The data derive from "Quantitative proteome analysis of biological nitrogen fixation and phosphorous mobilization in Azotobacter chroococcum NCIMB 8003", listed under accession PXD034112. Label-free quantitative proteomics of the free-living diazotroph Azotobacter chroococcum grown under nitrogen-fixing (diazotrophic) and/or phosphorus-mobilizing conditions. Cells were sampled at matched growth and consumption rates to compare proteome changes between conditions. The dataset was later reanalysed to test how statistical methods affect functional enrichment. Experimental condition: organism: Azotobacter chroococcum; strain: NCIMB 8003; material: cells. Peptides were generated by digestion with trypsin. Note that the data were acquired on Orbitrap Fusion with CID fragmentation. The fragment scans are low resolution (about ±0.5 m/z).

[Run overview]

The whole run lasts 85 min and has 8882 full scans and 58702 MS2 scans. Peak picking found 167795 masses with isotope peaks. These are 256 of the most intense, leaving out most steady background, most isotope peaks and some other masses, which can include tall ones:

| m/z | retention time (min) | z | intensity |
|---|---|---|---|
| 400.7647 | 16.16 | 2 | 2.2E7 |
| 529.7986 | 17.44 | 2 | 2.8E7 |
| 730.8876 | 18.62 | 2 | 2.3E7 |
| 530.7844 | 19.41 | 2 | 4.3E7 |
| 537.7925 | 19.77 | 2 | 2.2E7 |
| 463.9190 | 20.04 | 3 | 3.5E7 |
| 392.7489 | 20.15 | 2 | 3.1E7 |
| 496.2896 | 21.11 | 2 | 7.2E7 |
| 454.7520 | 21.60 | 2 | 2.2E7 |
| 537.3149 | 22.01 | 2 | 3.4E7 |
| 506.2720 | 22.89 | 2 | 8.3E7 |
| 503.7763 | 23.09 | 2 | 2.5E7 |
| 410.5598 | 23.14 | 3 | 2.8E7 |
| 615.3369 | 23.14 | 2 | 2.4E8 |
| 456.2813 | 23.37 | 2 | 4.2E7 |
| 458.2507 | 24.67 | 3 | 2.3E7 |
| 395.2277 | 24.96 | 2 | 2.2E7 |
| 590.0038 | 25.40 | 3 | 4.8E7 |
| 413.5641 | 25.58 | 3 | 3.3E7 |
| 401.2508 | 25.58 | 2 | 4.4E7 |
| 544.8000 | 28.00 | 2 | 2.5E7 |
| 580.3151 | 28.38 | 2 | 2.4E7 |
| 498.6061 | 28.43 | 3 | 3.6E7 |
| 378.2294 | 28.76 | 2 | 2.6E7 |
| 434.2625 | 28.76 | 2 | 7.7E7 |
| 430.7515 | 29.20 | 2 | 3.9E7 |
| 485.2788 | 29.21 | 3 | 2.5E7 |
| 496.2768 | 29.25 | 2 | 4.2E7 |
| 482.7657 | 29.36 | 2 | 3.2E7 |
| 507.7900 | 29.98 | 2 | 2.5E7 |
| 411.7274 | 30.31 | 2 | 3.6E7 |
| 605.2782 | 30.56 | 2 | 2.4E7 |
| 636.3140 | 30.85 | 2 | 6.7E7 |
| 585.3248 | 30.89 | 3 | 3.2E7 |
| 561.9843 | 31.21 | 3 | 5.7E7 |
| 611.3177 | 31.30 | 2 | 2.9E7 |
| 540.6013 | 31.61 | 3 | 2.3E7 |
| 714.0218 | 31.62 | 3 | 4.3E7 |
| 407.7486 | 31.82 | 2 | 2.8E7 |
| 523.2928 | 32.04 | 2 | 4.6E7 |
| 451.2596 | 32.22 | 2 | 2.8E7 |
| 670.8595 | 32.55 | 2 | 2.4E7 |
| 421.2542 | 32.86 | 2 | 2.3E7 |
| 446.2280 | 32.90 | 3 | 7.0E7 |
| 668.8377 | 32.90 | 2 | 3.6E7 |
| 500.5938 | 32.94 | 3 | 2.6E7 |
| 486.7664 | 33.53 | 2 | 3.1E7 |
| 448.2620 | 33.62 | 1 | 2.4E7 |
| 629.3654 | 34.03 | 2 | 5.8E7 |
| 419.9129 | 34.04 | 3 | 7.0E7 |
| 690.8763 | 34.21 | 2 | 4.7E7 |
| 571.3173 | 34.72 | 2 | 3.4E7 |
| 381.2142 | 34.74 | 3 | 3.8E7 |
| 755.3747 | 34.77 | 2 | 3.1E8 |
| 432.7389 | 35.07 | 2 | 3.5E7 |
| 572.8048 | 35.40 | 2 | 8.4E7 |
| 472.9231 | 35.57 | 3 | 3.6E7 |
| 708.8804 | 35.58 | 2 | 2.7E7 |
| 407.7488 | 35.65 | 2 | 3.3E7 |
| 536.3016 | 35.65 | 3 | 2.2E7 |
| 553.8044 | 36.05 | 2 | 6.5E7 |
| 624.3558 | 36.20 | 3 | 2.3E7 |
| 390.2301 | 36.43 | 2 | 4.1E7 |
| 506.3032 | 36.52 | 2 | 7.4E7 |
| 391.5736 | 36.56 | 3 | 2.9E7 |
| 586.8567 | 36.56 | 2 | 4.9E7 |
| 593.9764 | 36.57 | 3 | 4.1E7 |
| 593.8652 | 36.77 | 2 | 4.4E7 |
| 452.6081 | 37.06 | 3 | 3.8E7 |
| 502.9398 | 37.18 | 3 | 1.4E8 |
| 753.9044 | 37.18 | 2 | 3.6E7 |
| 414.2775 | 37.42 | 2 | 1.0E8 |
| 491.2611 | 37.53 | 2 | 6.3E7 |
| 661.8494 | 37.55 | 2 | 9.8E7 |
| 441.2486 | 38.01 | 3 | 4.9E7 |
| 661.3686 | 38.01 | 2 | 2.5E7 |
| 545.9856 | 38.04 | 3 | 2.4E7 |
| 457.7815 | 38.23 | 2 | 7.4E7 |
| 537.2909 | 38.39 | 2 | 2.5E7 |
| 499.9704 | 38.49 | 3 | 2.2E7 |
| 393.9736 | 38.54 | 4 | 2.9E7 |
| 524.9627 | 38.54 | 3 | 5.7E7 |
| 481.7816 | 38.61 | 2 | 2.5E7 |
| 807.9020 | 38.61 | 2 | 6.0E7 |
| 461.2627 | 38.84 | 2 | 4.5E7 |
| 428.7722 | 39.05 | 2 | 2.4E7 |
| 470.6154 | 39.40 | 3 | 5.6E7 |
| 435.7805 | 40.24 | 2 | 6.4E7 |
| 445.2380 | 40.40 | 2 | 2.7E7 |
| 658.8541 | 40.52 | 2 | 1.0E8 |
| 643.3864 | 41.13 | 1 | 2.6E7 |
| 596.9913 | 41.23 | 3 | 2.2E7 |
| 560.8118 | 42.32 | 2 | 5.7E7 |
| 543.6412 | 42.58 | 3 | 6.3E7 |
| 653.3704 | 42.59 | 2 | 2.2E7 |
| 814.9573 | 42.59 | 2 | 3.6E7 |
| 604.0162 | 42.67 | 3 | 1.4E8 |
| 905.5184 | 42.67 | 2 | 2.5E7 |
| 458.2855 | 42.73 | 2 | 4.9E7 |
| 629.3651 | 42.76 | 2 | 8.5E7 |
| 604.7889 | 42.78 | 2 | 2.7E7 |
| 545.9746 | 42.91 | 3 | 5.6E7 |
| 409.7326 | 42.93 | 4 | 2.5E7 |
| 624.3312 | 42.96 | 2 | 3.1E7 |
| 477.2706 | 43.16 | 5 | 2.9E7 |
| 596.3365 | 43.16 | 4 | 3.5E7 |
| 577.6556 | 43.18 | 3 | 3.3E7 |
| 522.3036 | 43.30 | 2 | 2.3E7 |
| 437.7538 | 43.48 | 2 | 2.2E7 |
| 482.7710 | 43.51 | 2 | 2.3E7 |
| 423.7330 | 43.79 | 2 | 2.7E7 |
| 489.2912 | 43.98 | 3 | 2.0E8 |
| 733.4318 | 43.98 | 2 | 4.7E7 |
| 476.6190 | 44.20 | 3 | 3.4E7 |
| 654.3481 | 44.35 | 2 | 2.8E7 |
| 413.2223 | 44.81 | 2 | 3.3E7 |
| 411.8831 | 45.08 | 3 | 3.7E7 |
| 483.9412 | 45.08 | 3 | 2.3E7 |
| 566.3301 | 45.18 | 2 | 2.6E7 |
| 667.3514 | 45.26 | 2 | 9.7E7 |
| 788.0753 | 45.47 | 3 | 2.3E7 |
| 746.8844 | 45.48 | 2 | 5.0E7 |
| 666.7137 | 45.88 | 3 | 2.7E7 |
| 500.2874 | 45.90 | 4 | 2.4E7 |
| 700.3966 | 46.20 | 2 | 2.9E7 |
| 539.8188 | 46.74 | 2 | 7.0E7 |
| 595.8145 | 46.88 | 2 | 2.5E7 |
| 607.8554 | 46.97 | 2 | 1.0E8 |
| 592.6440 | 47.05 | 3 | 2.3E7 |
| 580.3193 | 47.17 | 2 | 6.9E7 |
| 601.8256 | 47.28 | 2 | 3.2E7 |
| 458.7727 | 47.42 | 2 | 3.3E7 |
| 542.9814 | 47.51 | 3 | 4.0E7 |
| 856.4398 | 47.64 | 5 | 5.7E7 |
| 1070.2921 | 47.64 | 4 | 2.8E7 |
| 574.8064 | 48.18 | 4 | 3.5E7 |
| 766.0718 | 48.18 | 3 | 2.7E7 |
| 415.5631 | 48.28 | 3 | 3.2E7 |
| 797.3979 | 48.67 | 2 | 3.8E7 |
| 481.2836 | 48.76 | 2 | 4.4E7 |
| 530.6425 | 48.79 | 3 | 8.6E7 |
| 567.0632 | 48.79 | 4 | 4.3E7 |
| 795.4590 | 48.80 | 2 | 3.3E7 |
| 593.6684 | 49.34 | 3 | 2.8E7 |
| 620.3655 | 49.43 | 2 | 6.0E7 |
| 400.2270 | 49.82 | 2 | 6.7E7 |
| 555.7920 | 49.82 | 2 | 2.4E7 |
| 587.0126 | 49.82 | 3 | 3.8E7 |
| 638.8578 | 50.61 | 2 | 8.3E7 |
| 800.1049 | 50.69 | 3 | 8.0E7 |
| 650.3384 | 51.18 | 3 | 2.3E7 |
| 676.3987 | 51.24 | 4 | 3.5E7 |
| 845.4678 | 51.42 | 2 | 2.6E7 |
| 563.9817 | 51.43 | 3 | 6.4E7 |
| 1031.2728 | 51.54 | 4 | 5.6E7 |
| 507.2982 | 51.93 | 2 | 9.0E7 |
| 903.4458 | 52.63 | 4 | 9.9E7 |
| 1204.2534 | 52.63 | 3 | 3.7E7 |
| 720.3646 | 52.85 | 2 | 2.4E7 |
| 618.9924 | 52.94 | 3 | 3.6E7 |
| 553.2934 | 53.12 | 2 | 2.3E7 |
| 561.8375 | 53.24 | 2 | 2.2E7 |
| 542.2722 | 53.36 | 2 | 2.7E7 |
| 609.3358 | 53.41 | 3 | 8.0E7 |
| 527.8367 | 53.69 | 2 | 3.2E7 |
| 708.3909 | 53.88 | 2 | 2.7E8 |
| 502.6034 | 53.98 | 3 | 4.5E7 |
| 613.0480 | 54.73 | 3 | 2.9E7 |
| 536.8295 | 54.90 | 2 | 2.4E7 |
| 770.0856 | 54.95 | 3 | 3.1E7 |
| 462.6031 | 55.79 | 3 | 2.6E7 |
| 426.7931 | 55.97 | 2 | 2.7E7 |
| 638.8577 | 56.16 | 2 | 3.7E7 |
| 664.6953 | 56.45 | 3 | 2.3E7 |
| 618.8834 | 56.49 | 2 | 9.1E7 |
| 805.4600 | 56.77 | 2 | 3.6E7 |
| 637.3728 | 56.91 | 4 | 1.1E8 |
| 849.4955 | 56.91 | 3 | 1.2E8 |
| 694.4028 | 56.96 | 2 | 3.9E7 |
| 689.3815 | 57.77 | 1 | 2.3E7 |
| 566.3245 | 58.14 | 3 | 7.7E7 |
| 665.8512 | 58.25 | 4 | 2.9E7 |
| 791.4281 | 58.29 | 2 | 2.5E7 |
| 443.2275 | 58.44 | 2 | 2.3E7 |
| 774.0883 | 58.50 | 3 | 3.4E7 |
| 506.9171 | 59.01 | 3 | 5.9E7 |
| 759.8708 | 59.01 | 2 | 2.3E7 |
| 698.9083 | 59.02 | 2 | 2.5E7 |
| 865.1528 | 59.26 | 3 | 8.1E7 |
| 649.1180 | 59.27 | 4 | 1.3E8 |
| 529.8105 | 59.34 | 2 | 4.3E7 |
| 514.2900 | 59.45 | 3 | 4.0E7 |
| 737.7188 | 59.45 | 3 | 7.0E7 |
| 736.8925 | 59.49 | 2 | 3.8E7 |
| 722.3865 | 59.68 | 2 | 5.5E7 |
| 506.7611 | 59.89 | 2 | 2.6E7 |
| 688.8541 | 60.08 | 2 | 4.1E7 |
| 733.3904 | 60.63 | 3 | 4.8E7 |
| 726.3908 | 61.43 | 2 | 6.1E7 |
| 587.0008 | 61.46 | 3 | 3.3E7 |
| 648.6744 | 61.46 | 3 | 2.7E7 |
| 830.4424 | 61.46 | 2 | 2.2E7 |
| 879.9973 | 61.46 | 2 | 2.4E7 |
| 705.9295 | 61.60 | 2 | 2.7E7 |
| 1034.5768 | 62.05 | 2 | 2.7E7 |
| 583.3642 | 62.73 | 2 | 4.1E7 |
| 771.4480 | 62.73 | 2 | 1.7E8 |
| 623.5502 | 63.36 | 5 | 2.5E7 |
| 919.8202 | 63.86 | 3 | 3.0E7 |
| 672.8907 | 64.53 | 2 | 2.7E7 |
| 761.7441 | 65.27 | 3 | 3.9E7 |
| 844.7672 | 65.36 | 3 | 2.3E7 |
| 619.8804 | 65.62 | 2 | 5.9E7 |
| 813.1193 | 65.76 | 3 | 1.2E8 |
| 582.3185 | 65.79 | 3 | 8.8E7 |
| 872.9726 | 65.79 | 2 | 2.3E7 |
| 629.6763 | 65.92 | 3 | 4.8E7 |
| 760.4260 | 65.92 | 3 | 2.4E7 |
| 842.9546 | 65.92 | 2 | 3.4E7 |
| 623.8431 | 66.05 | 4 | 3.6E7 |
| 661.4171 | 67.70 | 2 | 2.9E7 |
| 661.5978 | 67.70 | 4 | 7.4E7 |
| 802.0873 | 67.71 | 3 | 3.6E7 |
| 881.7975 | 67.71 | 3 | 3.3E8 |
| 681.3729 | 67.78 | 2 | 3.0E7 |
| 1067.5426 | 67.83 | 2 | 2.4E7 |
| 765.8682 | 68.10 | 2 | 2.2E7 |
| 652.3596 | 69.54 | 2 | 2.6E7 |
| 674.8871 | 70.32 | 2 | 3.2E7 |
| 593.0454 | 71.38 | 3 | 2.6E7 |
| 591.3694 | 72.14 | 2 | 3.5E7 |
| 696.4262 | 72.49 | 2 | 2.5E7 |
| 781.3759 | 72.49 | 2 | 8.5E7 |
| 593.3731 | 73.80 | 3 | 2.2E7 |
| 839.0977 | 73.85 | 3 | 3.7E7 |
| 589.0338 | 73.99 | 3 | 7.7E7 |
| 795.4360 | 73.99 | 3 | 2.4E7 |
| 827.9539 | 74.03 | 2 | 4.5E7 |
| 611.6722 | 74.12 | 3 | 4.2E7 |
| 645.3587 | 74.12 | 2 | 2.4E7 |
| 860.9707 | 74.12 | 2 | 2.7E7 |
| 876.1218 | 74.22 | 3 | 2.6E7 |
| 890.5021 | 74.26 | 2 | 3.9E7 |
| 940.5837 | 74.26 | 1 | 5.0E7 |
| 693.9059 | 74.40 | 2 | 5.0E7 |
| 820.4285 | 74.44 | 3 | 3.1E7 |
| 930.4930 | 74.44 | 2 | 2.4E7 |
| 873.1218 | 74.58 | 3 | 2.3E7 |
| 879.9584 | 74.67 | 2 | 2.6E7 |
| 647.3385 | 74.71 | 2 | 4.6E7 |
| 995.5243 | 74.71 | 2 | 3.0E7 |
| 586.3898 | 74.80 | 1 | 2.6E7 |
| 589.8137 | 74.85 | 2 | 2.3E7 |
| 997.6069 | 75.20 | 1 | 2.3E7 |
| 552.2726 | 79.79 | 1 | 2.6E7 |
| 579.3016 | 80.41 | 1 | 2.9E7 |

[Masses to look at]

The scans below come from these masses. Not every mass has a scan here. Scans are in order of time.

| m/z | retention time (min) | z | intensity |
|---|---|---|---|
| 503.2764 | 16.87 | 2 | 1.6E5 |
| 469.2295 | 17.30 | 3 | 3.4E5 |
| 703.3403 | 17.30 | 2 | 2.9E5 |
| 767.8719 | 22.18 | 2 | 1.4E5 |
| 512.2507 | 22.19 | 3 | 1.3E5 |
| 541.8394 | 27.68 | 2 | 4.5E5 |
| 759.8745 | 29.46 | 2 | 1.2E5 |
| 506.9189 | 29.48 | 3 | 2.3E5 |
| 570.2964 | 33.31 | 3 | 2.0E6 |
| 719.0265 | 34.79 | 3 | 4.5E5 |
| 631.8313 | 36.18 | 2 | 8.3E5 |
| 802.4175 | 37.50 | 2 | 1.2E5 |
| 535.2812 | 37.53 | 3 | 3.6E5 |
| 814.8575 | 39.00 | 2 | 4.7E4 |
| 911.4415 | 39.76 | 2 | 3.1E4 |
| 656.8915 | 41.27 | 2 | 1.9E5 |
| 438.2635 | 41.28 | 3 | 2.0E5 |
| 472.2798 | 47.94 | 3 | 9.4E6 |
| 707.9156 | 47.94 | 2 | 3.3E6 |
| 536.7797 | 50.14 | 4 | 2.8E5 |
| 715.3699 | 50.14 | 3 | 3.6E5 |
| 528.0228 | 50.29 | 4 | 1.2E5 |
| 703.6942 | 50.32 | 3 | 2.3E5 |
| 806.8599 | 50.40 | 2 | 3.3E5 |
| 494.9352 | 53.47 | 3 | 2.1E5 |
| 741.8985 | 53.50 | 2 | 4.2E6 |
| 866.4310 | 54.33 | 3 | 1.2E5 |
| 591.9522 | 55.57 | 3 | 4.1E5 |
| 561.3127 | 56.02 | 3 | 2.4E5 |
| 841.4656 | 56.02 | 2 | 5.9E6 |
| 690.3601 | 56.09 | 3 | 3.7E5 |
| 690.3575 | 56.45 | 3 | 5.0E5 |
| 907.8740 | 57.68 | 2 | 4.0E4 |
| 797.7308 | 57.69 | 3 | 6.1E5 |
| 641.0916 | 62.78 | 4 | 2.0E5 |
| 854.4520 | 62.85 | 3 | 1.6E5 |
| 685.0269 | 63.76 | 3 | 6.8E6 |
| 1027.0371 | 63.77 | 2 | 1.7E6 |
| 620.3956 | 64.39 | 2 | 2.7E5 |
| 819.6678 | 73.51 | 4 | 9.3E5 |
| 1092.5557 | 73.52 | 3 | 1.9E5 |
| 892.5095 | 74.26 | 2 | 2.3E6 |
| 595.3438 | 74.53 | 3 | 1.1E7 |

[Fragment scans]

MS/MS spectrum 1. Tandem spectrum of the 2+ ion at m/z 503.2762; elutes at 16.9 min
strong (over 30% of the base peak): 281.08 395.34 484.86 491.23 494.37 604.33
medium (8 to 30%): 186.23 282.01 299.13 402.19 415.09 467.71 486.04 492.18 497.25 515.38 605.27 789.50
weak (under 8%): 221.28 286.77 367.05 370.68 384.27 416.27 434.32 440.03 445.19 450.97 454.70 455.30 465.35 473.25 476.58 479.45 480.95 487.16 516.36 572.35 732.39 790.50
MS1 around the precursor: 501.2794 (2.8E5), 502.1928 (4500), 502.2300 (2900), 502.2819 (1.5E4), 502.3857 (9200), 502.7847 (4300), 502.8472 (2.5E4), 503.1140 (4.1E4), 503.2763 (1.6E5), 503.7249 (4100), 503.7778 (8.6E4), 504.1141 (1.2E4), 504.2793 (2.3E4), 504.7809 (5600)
Hits:
- SEGKIGTTGR: 0.99
Ions assigned:
y5: 491.23
y8++: 395.34
y6: 604.33
precursor-H2O++: 494.37
b5: 515.38
y5 13C: 492.18
y8: 789.50
y6 13C: 605.27
b4: 402.19
b5-H2O: 497.25
y4: 434.32
b6: 572.35
b4-H2O: 384.27
y5-H2O: 473.25
b5 13C: 516.36
y8 13C: 790.50
y7: 732.39

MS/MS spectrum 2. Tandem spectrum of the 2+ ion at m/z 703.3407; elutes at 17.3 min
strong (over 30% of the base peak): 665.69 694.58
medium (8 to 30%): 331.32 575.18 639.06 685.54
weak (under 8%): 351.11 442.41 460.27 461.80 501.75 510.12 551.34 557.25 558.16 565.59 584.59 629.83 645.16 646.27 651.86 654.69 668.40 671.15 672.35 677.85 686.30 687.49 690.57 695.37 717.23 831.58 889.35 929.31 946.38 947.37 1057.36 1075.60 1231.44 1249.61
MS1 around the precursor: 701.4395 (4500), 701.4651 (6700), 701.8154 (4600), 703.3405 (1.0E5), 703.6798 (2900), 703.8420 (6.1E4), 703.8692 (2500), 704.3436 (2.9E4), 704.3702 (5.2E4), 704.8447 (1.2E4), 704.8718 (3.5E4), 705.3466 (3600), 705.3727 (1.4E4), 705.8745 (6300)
Hits:
- EKEISEDDERR: 0.99
Ions assigned:
precursor-H2O++: 694.58
y4: 575.18
y10++: 639.06
y2: 331.32
y3: 460.27
y5-H2O: 672.35
b9: 1075.60
b8: 946.38
y4-H2O: 557.25
b8-NH3: 929.31
y3-H2O: 442.41
b8 13C: 947.37
b10: 1231.44
y7-NH3: 889.35
b7: 831.58
b9-H2O: 1057.36

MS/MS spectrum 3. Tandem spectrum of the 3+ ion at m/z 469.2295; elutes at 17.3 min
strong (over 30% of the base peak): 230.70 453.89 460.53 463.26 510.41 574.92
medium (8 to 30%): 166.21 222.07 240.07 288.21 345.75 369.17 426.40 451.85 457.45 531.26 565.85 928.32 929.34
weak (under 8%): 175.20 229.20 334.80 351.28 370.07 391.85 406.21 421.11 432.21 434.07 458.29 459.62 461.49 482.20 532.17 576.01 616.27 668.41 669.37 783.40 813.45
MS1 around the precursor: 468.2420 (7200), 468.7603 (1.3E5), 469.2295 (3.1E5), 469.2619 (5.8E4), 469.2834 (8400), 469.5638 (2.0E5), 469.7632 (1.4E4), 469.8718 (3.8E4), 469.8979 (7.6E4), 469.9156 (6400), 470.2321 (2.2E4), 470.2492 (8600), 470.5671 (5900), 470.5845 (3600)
Hits:
- EKEISEDDERR: 0.99
Ions assigned:
precursor-H2O+++: 463.26
y9++: 574.92
y7++: 453.89
y3: 460.53
y3++ or y5+++: 230.70
y8++: 510.41
y4++: 288.21
b2-H2O: 240.07
b8-H2O: 928.32
y5++: 345.75
y9-H2O++: 565.85
y10+++: 426.40
b8-H2O 13C: 929.34
y2++: 166.21
b3-H2O: 369.17
b4-H2O: 482.20
b7-H2O: 813.45
y3 13C: 461.49
b10++: 616.27
y1: 175.20

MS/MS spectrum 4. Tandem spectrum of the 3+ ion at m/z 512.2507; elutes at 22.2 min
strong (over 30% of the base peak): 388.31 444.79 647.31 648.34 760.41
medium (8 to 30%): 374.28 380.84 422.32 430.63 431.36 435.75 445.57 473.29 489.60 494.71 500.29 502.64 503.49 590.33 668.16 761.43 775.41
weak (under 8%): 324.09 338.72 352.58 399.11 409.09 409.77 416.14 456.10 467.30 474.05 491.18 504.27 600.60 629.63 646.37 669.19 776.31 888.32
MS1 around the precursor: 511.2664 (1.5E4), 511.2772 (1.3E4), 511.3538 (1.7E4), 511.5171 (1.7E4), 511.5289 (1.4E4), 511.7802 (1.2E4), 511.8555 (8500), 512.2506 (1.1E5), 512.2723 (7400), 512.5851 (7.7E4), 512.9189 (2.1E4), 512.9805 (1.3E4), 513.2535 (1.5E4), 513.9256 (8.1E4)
Hits:
- AEERM[+15.9949]AALGEENAK: 0.90
Ions assigned:
y6: 647.31
b8++: 444.79
b7++: 388.31
y7: 760.41
y6 13C: 648.34
y7++: 380.84
b7: 775.41
y5: 590.33
b8-H2O++: 435.75
y12++: 668.16
y7 13C: 761.43
b9++: 473.29
b8: 888.32
b7 13C: 776.31

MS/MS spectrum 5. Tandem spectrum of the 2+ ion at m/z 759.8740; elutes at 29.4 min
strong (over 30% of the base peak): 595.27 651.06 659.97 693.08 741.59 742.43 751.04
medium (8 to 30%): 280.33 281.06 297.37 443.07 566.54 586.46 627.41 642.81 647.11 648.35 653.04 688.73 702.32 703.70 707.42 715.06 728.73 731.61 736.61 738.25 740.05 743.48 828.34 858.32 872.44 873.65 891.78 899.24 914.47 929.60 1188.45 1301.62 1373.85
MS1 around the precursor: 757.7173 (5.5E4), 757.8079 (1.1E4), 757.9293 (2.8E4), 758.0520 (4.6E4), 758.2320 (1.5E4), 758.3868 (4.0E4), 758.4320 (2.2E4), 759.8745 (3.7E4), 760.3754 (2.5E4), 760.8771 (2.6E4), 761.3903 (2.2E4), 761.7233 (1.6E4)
Compared with scan 4, this peptide measures about 16.00 Da lighter. Recurring here: scan 4's y6. Moved by the same mass, divided by the ion's charge: that scan's b8 to 872.44, y12++ to 659.97.
Hits:
- AEERMAALGEENAK: 0.90
Ions assigned:
y12++: 659.97
precursor-H2O++: 751.04
y11++: 595.27
y12-H2O++ or b12++: 651.06
b8: 872.44
b12: 1301.62
y6: 647.11
b9: 929.60

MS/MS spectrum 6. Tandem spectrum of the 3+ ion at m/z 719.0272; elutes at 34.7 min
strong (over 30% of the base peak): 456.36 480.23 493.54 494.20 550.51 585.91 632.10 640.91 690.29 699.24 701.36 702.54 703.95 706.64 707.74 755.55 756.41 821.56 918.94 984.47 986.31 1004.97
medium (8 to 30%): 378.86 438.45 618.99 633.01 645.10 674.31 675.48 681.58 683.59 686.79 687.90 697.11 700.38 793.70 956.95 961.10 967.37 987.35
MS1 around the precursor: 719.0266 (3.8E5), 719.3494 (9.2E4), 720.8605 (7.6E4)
Hits:
- HAERFDTEIAYDHIHTAK at M+1: 0.99
Ions assigned:
b4: 494.20
b10++: 585.91
y6: 706.64
y7: 821.56
b8: 986.31
b9++: 550.51
y6 13C: 707.74
y8: 984.47
y4: 456.36
b6++: 378.86
b13++: 793.70
b8 13C: 987.35

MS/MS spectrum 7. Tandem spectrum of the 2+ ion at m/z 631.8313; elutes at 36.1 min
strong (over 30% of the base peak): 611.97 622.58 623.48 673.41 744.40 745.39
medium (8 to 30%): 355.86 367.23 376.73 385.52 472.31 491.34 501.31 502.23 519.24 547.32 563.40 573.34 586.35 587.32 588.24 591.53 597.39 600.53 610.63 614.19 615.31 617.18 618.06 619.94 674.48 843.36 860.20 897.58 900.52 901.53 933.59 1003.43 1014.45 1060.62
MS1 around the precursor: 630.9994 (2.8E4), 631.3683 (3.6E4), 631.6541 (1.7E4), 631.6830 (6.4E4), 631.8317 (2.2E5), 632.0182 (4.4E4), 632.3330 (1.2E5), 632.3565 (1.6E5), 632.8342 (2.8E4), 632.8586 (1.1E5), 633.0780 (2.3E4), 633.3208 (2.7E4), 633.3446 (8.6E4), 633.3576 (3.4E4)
Hits:
- FTNGVASNPDLK: 0.99
Ions assigned:
y7: 744.40
precursor-H2O++: 622.58
y7 13C: 745.39
y6: 673.41
b5: 519.24
y4: 472.31
y5: 586.35
y9: 900.52
b5-NH3: 502.23
y6 13C: 674.48
y10: 1014.45
b5-H2O: 501.31
y9 13C: 901.53
a5: 491.34
y8: 843.36
b10: 1003.43
y5 13C: 587.32
b6-NH3: 573.34

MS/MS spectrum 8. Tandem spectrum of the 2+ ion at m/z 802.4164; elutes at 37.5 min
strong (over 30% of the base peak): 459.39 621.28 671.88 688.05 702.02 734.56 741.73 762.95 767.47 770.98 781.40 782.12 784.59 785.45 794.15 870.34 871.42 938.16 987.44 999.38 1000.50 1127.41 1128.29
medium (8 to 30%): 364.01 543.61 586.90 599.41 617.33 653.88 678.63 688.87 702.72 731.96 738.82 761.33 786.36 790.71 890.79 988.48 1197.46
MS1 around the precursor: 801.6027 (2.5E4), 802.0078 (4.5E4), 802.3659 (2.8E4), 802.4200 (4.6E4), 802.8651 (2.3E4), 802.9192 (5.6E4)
Hits:
- FTDIKEAPGGEGLNR: 0.99
Ions assigned:
precursor-NH3++: 794.15
y10: 999.38
y9: 870.34
y10 13C: 1000.50
y7: 702.02
y9 13C: 871.42
y4: 459.39
y11: 1127.41
b3: 364.01
y13++: 678.63

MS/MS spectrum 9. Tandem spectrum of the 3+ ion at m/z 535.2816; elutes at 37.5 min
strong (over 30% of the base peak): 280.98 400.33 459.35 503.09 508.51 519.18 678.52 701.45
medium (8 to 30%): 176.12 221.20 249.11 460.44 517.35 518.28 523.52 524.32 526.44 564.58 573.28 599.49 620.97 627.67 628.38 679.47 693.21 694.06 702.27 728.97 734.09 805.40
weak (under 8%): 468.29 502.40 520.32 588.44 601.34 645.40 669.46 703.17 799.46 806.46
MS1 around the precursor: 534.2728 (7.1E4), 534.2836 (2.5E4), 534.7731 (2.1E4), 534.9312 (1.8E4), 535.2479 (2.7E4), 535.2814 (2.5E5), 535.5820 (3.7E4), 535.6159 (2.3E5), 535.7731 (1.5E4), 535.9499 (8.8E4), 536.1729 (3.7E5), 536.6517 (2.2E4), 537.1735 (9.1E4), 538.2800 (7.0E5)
Hits:
- FTDIKEAPGGEGLNR: 0.99
Ions assigned:
y13++: 678.52
y8++: 400.33
b10++: 508.51
y4: 459.35
b7: 805.40
y11++ or b11-H2O++: 564.58
y14++: 728.97
b11++: 573.28
b2: 249.11
a2: 221.20
y12++: 620.97
y4 13C: 460.44
y6-NH3: 628.38
b7 13C: 806.46
y13-H2O++: 669.46
y8: 799.46
y6: 645.40

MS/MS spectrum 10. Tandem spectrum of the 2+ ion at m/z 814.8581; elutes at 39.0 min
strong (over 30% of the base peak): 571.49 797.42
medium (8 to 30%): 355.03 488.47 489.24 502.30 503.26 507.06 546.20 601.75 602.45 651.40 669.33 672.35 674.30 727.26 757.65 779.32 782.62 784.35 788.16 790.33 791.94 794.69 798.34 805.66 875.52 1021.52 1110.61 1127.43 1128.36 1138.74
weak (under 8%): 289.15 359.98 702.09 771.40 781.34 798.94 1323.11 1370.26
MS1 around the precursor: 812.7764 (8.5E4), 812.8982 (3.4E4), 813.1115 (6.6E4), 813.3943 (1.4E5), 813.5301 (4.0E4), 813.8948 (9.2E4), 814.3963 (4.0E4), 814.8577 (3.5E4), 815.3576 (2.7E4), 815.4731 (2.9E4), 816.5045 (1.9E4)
Hits:
- FDDETM[+15.9949]SDAVNVNR: 0.90
Ions assigned:
y4: 502.30
b10: 1127.43
b4: 507.06
y6: 672.35
precursor-H2O++: 805.66
y9: 1021.52
a6: 727.26
y2: 289.15
b3-H2O: 359.98

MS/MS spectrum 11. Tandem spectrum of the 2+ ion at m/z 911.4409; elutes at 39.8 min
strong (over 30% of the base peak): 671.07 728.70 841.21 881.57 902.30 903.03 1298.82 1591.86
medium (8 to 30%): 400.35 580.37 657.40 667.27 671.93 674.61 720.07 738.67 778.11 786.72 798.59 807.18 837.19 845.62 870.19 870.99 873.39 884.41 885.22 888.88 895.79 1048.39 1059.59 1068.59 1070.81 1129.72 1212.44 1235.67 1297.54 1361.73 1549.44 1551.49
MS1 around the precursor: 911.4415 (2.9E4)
Hits: none found

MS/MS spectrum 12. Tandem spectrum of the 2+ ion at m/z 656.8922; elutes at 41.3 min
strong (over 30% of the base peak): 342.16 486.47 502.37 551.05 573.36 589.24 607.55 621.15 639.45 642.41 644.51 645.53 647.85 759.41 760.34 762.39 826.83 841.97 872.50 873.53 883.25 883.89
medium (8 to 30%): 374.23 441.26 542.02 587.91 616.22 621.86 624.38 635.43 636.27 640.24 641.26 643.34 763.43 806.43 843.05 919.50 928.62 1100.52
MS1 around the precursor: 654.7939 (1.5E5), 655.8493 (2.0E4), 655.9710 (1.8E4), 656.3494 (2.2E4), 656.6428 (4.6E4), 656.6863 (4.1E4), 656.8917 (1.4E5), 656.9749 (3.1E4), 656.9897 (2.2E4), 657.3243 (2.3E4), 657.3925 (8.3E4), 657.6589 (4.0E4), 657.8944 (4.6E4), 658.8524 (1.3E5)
Hits:
- VLEVIDAAKQAR: 0.99
Ions assigned:
y7: 759.41
y10++: 551.05
y8: 872.50
y6: 644.51
precursor-H2O++: 647.85
y5: 573.36
b3: 342.16
y11++: 607.55
y8 13C: 873.53
y4: 502.37
y7 13C: 760.34
y6 13C: 645.53
y9++: 486.47
y3: 374.23
y10-H2O++: 542.02
b4: 441.26
y10: 1100.52

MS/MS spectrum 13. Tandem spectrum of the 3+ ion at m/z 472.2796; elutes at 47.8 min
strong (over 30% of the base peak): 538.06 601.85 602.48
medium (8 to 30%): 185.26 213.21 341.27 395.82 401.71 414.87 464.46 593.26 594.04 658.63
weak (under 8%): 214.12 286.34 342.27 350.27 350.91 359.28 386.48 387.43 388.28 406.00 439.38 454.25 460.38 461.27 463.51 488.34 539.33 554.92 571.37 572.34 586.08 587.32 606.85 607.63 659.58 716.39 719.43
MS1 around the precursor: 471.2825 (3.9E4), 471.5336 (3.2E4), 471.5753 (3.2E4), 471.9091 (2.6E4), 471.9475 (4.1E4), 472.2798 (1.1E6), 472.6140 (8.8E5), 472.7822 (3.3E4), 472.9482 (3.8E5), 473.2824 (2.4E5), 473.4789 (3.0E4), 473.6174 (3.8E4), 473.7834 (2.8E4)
Hits:
- VLQFVEKPDLAR: 0.99
Ions assigned:
y10++: 601.85
y9++: 538.06
y11++: 658.63
y10+++: 401.71
y8++: 464.46
b2: 213.21
a2: 185.26
y7++: 414.87
y5: 571.37
y5++: 286.34
b6: 716.39
b5: 587.32
y3: 359.28
b4: 488.34
y5 13C: 572.34

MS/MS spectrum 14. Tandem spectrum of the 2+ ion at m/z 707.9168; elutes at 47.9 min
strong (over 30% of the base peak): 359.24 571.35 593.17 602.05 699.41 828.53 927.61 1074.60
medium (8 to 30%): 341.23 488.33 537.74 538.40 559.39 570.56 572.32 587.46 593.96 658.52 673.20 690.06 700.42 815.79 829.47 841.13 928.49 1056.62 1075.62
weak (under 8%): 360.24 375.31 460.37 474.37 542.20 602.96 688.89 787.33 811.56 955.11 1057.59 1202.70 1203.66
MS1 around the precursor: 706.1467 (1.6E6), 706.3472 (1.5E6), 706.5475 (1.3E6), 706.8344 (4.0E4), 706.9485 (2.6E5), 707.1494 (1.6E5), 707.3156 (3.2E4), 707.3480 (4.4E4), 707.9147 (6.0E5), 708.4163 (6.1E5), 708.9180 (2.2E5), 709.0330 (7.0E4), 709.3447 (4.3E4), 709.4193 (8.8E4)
Same neutral mass as scan 13, at another charge and at about the same time. Shared peaks include that scan's b4, b5, y3, y5, y9++, y10++ and y11++.
Hits:
- VLQFVEKPDLAR: 0.99
Ions assigned:
y5: 571.35
y6: 699.41
y7: 828.53
y10++: 602.05
y8: 927.61
y9: 1074.60
y3: 359.24
y11++: 658.52
y7 13C: 829.47
b9: 1056.62
y9 13C: 1075.62
b4: 488.33
y5 13C: 572.32
b3: 341.23
y8 13C: 928.49
b5: 587.46
y6 13C: 700.42
y9++: 537.74
a5: 559.39
y10: 1202.70
y4: 474.37
y10 13C: 1203.66
y3 13C: 360.24
a4: 460.37
y7-NH3: 811.56

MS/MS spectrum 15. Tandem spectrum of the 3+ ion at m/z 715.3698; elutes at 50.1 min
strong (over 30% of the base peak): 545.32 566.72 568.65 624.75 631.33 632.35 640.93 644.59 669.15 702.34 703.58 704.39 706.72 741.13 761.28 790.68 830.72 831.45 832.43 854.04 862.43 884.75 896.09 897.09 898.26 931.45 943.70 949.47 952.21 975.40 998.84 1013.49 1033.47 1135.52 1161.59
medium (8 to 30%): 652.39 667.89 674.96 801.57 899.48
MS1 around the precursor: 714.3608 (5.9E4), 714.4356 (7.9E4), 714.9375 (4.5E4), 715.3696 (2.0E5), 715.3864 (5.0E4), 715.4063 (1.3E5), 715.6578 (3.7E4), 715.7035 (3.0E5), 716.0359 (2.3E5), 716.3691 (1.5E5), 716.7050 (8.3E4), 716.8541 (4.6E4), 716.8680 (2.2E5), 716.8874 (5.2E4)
Hits:
- GRPYAPQGADWDKAVAQWK: 0.90
Ions assigned:
y6: 702.34
b5: 545.32
y9++: 566.72
y5: 631.33
b10: 1013.49
y17+++: 644.59

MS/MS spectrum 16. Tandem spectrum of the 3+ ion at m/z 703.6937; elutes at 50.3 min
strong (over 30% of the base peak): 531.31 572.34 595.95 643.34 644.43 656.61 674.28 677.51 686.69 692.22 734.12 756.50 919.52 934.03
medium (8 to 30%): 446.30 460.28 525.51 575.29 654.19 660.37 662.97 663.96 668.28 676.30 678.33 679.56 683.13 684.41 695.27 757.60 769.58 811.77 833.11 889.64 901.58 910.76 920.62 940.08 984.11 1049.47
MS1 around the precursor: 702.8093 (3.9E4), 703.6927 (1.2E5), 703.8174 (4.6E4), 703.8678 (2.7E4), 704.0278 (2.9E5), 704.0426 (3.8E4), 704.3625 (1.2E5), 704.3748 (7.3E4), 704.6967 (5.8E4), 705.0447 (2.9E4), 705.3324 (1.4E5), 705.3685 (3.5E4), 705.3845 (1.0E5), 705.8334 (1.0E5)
Hits:
- AAFFDRTHDEYLATVQPK: 0.90
Ions assigned:
b11++: 677.51
y6: 643.34
b10++: 595.95
b12++: 734.12
y7: 756.50
y16+++: 656.61
b9++: 531.31
y6 13C: 644.43
y8: 919.52
y5: 572.34
b13++: 769.58
y15++: 910.76
y8-H2O or y15-H2O++: 901.58
y7 13C: 757.60
y16++: 984.11
b11-H2O++: 668.28
y8 13C: 920.62
y8++: 460.28

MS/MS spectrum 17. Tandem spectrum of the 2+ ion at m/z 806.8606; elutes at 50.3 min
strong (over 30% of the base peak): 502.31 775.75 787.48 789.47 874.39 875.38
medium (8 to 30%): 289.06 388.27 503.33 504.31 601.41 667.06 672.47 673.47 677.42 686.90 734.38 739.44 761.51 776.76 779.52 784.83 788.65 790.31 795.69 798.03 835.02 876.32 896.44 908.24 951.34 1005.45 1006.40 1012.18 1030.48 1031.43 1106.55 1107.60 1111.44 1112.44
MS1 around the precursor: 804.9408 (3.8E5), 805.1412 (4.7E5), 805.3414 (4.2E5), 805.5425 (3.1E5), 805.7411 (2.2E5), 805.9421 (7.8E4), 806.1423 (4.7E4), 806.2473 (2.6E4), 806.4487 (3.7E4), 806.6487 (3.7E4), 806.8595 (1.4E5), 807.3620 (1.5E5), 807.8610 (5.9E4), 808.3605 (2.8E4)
Relative to scan 10, the neutral mass is about 16.00 Da lighter. The peaks in common include scan 10's y2, y4 and y6. Moved by the same mass: that scan's b10 to 1111.44, y9 to 1005.45.
Hits:
- FDDETMSDAVNVNR: 0.99
Ions assigned:
y4: 502.31
y8: 874.39
y7: 787.48
y5: 601.41
y9: 1005.45
b10: 1111.44
y6: 672.47
y10: 1106.55
y4 13C: 503.33
y2: 289.06
y3: 388.27
y10 13C: 1107.60
precursor-H2O++: 798.03
b10 13C: 1112.44

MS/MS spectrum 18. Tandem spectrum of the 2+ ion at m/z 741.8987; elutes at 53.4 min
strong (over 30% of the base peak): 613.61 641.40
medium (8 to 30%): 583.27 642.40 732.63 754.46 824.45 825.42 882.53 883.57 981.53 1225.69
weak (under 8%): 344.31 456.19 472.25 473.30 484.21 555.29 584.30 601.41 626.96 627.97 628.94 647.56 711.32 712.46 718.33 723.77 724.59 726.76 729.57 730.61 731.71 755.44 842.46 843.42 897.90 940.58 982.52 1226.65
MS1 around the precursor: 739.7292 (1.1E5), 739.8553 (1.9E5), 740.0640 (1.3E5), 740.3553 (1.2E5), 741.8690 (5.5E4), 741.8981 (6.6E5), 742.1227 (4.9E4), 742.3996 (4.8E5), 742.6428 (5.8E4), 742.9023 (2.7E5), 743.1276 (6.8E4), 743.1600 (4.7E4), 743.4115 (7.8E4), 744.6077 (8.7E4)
Hits:
- EQPFVQLPAGSGPR: 0.90
Ions assigned:
y12++: 613.61
y7: 641.40
y8: 754.46
y9: 882.53
b7-H2O: 824.45
b5-H2O: 583.27
y7 13C: 642.40
y12: 1225.69
precursor-H2O++: 732.63
y10: 981.53
y9 13C: 883.57
b4-H2O: 484.21
b7: 842.46
b5: 601.41
b6-H2O: 711.32
y12 13C: 1226.65
y8 13C: 755.44
y10 13C: 982.52
y5: 473.30
b7 13C: 843.42
y5-NH3: 456.19

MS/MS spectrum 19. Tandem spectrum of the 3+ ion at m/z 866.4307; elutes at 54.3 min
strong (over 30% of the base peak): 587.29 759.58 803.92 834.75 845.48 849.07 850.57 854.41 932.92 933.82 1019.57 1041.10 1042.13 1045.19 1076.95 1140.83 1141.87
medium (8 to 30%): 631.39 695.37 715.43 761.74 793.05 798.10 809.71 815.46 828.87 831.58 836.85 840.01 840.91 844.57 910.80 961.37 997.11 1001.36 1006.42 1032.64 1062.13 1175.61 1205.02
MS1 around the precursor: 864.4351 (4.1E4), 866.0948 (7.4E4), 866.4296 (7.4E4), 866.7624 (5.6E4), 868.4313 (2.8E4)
Hits:
- STQEASEFSLQQSGDSRWVVAQ[+0.9840]R: 0.30
- STQEASEFSLQQ[+0.9840]SGDSRWVVAQR: 0.20
- STQEASEFSLQQSGDSRWVVAQR at M+1: 0.05
The extra dalton could be deamidation or an isotope peak.
Ions assigned (best match):
y18++: 1041.10
y16++: 932.92
y21+++: 803.92
y19++: 1076.95
y13++ or y6: 759.58
y20++: 1140.83
b7-H2O: 715.43
y21++: 1205.02
y11++: 631.39
y12++: 695.37

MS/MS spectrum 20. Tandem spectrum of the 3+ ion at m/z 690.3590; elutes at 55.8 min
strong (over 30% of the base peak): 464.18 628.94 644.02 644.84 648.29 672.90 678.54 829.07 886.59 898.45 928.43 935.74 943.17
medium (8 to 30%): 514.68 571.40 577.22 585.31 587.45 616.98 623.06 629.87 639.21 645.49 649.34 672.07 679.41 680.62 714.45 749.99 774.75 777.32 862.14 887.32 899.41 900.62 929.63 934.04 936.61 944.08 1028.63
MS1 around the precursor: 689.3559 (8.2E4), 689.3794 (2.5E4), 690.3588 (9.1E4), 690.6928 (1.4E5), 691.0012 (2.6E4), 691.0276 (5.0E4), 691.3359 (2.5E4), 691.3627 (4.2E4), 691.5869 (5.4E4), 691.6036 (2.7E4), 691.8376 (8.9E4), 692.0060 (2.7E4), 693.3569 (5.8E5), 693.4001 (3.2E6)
Hits:
- AILDGTGDREISTTM[+15.9949]AFVR: 0.99
Ions assigned:
y17++: 943.17
y16++: 886.59
b17++: 898.45
y15++: 829.07
y8: 928.43
b11++ or b6: 571.40
b10++: 514.68
y13++: 749.99
b10: 1028.63
y8 13C: 929.63
y5: 639.21

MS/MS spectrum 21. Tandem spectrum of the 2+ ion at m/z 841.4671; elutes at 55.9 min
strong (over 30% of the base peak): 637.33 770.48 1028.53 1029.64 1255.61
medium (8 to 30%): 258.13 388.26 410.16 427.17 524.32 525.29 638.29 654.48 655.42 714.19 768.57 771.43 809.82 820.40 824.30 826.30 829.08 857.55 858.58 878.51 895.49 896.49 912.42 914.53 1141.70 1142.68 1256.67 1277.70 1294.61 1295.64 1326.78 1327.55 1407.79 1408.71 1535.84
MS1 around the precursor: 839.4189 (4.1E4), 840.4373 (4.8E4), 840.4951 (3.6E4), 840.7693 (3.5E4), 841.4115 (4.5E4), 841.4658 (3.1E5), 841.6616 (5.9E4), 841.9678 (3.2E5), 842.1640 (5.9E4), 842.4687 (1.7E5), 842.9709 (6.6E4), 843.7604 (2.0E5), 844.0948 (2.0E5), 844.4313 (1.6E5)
Hits:
- AGQVANINGSPWVIQK: 0.99
Ions assigned:
y9: 1028.53
y6: 770.48
y9 13C: 1029.64
b7-NH3: 637.33
y11: 1255.61
y3: 388.26
b7: 654.48
b6-NH3: 524.32
y10: 1141.70
y8: 914.53
y12: 1326.78
b13: 1294.61
y6 13C: 771.43
b10: 912.42
b14: 1407.79
b13-NH3: 1277.70
y7: 857.55
b5: 427.17
b6-NH3 13C: 525.29
b7-NH3 13C: 638.29
y10 13C: 1142.68
b13 13C: 1295.64
b14 13C: 1408.71
b10-NH3: 895.49
b8 or y14-H2O++: 768.57
b15: 1535.84
y11 13C: 1256.67
b5-NH3: 410.16
y2-NH3: 258.13

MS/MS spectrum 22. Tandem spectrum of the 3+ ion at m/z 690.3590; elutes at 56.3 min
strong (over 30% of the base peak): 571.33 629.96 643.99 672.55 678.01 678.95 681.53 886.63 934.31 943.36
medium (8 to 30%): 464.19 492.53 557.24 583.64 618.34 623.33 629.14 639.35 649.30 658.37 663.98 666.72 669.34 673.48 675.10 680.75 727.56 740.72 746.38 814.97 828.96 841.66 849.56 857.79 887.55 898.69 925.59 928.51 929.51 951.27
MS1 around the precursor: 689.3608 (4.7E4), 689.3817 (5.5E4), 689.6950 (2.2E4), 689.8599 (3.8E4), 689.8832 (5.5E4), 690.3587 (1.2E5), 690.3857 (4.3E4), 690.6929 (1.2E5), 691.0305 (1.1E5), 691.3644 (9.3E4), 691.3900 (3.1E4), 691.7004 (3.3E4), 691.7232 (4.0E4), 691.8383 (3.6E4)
The same precursor as scan 20. Recurring here: that scan's b17++, y5, y8, y15++, y16++ and y17++.
Hits:
- AILDGTGDREISTTM[+15.9949]AFVR: 0.99
Ions assigned:
y17++: 943.36
y16++: 886.63
b6 or b11++: 571.33
b17++: 898.69
y8: 928.51
y5: 639.35
y11++: 663.98
y15++: 828.96
y8 13C: 929.51

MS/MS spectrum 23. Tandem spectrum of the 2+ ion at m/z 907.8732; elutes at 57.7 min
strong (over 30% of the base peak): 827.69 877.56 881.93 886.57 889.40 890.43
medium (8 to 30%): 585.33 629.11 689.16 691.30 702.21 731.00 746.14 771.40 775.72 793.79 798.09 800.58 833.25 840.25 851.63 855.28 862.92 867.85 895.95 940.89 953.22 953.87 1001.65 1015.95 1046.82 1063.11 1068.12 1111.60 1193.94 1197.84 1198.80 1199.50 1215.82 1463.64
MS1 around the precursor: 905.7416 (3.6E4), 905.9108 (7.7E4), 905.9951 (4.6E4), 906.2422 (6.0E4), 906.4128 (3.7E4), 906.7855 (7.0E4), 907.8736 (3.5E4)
Hits: unassigned

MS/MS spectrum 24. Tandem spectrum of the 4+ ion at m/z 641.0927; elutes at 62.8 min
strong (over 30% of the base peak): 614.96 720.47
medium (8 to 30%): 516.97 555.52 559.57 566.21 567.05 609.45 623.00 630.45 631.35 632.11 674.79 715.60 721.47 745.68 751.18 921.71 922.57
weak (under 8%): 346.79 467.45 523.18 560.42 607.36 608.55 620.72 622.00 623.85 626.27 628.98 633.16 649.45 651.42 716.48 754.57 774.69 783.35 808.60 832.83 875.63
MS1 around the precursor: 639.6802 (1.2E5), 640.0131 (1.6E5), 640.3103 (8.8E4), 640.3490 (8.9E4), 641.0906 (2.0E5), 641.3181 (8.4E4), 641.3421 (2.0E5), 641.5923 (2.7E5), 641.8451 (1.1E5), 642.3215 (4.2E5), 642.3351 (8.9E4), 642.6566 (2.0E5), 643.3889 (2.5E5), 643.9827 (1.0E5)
Hits:
- LHGDLIAPEDAQGLVVFVHGSGSSR: 0.90
Ions assigned:
y18+++: 614.96
b7: 720.47
b11++: 567.05
y18++: 921.71
y12++: 623.00
b7 13C: 721.47
y14++: 715.60
y10++: 516.97
y15++: 751.18
y16++: 808.60
y13++: 651.42
b6: 649.45
y9++: 467.45

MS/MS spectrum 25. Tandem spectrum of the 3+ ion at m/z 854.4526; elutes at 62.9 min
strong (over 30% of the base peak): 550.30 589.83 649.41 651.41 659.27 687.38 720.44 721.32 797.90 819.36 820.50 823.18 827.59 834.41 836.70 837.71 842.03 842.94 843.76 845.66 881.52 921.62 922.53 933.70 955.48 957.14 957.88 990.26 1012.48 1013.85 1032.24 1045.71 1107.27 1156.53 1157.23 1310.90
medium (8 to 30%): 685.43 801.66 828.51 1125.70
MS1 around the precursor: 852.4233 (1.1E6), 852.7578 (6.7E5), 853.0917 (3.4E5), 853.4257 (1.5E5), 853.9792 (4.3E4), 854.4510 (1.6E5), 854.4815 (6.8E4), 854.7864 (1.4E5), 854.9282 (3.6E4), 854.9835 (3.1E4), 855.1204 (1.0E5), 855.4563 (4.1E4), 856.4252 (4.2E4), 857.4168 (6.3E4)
The same neutral mass as scan 24, at another charge and at about the same time. Recurring here: scan 24's b6, b7, y13++ and y18++.
Hits:
- LHGDLIAPEDAQGLVVFVHGSGSSR: 0.90
Ions assigned:
y19++: 957.14
y18++: 921.62
y23++: 1156.53
y20++: 1013.85
b7: 720.44
y7: 687.38
y6: 550.30
b6: 649.41
b13++: 659.27
b22++: 1107.27
b7 13C: 721.32
y13++: 651.41

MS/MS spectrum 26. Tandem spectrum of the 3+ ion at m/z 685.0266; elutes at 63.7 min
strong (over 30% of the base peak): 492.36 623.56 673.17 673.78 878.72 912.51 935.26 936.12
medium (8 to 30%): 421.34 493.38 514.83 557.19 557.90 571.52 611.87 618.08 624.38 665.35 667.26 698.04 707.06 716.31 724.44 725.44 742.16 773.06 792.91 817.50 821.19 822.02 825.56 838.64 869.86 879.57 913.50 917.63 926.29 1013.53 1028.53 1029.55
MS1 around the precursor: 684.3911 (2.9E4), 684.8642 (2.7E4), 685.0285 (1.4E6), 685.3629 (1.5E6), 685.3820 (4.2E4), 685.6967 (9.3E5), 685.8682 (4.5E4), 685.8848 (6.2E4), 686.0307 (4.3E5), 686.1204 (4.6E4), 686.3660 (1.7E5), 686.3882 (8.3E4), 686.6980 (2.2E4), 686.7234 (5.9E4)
Against scan 20, this peptide measures about 16.00 Da lighter. Recurring here: that scan's b10 and b10++. Shifted by that mass, divided by the ion's charge: scan 20's y5 to 623.56, y8 to 912.51, y13++ to 742.16, y15++ to 821.19, y16++ to 878.72.
Hits:
- AILDGTGDREISTTMAFVR: 0.99
Ions assigned:
y17++: 935.26
y5: 623.56
y16++: 878.72
y4: 492.36
y8: 912.51
b11++ or b6: 571.52
y15++: 821.19
y5 13C: 624.38
y8 13C: 913.50
b14-H2O++: 707.06
y13++: 742.16
y6: 724.44
y3: 421.34
b10: 1028.53
b10++: 514.83
y4 13C: 493.38
y7: 825.56
b10 13C: 1029.55
b13++: 665.35

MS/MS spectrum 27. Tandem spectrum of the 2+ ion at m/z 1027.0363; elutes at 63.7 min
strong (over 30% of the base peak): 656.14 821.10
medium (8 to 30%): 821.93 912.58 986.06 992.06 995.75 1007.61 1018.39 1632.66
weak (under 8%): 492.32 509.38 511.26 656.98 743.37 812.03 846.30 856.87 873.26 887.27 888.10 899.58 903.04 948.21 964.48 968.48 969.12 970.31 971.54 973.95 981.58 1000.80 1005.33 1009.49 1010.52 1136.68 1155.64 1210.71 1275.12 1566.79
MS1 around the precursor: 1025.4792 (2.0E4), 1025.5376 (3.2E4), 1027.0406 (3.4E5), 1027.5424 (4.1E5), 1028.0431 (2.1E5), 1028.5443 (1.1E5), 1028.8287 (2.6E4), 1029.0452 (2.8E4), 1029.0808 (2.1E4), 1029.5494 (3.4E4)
Same neutral mass as scan 26, in a different charge state and at about the same time. Recurring here: scan 26's y4, y8 and y15++.
Hits:
- AILDGTGDREISTTMAFVR: 0.90
Ions assigned:
y15++: 821.10
y11++: 656.14
y8: 912.58
precursor-H2O++: 1018.39
b16: 1632.66
y9-H2O: 1007.61
y4: 492.32
y14-NH3: 1566.79
b9: 899.58
y10-H2O: 1136.68
b8: 743.37
b12-H2O: 1210.71

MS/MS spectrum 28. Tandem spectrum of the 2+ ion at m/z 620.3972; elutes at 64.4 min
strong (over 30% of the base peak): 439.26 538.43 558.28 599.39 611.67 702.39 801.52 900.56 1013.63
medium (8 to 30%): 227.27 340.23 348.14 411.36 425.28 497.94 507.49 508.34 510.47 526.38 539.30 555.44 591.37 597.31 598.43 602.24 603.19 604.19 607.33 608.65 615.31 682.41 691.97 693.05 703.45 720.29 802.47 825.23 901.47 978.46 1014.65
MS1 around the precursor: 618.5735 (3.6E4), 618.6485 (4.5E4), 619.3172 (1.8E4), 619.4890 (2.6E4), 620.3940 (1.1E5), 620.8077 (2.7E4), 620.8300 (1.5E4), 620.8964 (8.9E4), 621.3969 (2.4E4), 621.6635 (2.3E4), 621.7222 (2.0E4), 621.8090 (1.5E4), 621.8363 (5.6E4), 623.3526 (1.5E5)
Hits:
- LLLVVSGPLGSGK: 0.99
Ions assigned:
y9: 801.52
y8: 702.39
y10: 900.56
b4: 439.26
b5: 538.43
y6: 558.28
y11: 1013.63
precursor-H2O++: 611.67
y9 13C: 802.47
y8 13C: 703.45
b3: 340.23
y11++: 507.49
b2: 227.27
a4: 411.36
y4: 348.14
b5 13C: 539.30
b6-H2O: 607.33
y11 13C: 1014.65
a5: 510.47
y10 13C: 901.47
b7: 682.41
y7: 615.31

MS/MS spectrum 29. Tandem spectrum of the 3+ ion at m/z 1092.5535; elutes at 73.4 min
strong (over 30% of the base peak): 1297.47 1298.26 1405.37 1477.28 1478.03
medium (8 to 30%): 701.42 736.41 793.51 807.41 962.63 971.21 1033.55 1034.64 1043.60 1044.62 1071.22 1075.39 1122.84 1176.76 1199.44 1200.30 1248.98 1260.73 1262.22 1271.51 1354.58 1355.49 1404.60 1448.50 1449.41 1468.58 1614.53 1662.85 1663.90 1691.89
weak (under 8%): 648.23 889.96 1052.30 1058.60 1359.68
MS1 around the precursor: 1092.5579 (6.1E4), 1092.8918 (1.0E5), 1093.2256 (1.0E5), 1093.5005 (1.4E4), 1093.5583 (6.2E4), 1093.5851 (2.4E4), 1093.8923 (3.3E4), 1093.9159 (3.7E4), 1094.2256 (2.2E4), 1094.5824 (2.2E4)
Hits:
- C[+57.0215]YGSTNPVNVVYATFKGLKEMQSPESVAAK: 0.90
Ions assigned:
y24++: 1297.47
b12 13C: 1355.49
b12: 1354.58
y11: 1176.76
y27++: 1448.50
y22++: 1199.44
y26++: 1404.60
b10-NH3: 1075.39
y23++: 1248.98
y7: 701.42

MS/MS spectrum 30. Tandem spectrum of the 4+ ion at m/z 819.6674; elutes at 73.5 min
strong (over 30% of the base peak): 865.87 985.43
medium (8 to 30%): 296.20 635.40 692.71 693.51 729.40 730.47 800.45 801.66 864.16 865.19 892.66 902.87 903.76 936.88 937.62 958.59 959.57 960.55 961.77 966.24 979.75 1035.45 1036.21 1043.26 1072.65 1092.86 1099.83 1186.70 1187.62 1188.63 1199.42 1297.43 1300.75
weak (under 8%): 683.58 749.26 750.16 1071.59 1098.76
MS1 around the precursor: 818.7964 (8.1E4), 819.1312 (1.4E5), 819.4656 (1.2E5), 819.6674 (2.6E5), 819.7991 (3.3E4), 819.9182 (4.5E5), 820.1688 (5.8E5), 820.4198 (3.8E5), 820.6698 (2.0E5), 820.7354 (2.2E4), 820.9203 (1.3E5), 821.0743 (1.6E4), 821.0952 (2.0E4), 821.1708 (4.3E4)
Hits:
- C[+57.0215]YGSTNPVNVVYATFKGLKEMQSPESVAAK: 0.90
Ions assigned:
y24+++: 865.19
y19++: 1043.26
y22++: 1199.42
y20++: 1092.86
y27+++: 966.24
y26+++: 936.88
y24++: 1297.43
b16-H2O++: 892.66
a2: 296.20

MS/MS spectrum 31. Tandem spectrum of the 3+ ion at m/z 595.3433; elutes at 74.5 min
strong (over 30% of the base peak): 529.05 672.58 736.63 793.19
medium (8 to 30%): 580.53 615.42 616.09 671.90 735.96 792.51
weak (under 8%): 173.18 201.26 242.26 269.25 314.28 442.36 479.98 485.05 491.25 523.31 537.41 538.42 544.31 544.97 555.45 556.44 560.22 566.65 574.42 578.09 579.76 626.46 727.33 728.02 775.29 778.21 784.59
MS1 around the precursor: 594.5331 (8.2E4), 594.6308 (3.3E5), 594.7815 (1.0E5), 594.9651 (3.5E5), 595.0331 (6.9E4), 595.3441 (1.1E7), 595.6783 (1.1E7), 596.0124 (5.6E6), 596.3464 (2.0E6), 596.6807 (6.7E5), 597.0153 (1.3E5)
Hits:
- SLLQLAAEAAELAEKAR: 0.99
Ions assigned:
y15+++: 529.05
y15++: 792.51
y14++: 735.96
y13++: 671.90
y12++: 615.42
y11++: 579.76
b2: 201.26
b5: 555.45
b3: 314.28
a2: 173.18
y16+++: 566.65
b4: 442.36
y10++: 544.31

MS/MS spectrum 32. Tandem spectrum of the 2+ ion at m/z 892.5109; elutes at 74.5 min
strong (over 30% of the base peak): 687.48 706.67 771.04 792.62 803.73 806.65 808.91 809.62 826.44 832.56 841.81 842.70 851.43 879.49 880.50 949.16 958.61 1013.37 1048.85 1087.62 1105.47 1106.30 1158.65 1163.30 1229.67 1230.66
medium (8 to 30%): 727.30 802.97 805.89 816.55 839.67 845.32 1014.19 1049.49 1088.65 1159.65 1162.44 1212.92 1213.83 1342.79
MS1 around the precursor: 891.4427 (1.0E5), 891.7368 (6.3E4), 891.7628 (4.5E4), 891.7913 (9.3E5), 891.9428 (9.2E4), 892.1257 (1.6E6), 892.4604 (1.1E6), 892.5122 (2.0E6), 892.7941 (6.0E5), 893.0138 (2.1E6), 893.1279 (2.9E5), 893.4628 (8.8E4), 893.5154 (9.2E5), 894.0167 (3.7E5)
Hits:
- SLLQLAAEAAELAEKAR: 0.99
Ions assigned:
y11: 1158.65
y12: 1229.67
y10: 1087.62
y9: 958.61
b8: 826.44
b9-H2O: 879.49
y12 13C: 1230.66
y15++: 792.62
y6: 687.48
y11 13C: 1159.65
y13: 1342.79
y7: 816.55
y10 13C: 1088.65

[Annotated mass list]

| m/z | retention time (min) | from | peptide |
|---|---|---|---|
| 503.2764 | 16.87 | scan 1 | SEGKIGTTGR |
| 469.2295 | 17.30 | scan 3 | EKEISEDDERR |
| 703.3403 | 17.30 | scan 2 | EKEISEDDERR |
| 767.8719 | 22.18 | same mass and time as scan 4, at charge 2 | AEERM[+15.9949]AALGEENAK |
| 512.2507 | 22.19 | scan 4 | AEERM[+15.9949]AALGEENAK |
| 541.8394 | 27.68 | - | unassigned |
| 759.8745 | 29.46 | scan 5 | AEERMAALGEENAK |
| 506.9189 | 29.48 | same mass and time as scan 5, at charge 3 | AEERMAALGEENAK |
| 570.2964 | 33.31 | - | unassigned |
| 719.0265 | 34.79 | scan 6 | HAERFDTEIAYDHIHTAK at M+1 |
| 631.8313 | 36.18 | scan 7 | FTNGVASNPDLK |
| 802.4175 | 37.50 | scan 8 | FTDIKEAPGGEGLNR |
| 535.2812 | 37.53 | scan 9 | FTDIKEAPGGEGLNR |
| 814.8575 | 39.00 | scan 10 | FDDETM[+15.9949]SDAVNVNR |
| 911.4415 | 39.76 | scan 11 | unassigned |
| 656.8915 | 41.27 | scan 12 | VLEVIDAAKQAR |
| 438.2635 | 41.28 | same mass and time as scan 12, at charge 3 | VLEVIDAAKQAR |
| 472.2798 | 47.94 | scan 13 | VLQFVEKPDLAR |
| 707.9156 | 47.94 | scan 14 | VLQFVEKPDLAR |
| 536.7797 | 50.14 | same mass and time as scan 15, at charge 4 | GRPYAPQGADWDKAVAQWK |
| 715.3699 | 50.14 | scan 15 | GRPYAPQGADWDKAVAQWK |
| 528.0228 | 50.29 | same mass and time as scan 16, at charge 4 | AAFFDRTHDEYLATVQPK |
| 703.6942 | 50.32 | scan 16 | AAFFDRTHDEYLATVQPK |
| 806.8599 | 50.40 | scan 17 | FDDETMSDAVNVNR |
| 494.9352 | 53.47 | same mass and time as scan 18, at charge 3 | EQPFVQLPAGSGPR |
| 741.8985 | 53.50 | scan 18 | EQPFVQLPAGSGPR |
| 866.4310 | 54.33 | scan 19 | STQEASEFSLQQSGDSRWVVAQ[+0.9840]R (only a guess) |
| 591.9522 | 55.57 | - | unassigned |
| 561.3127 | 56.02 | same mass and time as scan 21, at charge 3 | AGQVANINGSPWVIQK |
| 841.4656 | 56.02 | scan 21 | AGQVANINGSPWVIQK |
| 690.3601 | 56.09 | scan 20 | AILDGTGDREISTTM[+15.9949]AFVR |
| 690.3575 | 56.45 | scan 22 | AILDGTGDREISTTM[+15.9949]AFVR |
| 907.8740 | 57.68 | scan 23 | unassigned |
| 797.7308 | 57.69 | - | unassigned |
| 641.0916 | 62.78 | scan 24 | LHGDLIAPEDAQGLVVFVHGSGSSR |
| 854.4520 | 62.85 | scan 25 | LHGDLIAPEDAQGLVVFVHGSGSSR |
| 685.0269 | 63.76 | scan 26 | AILDGTGDREISTTMAFVR |
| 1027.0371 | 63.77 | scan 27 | AILDGTGDREISTTMAFVR |
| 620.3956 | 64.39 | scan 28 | LLLVVSGPLGSGK |
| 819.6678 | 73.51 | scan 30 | C[+57.0215]YGSTNPVNVVYATFKGLKEMQSPESVAAK |
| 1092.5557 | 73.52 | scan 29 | C[+57.0215]YGSTNPVNVVYATFKGLKEMQSPESVAAK |
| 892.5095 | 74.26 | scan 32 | SLLQLAAEAAELAEKAR |
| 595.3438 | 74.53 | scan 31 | SLLQLAAEAAELAEKAR |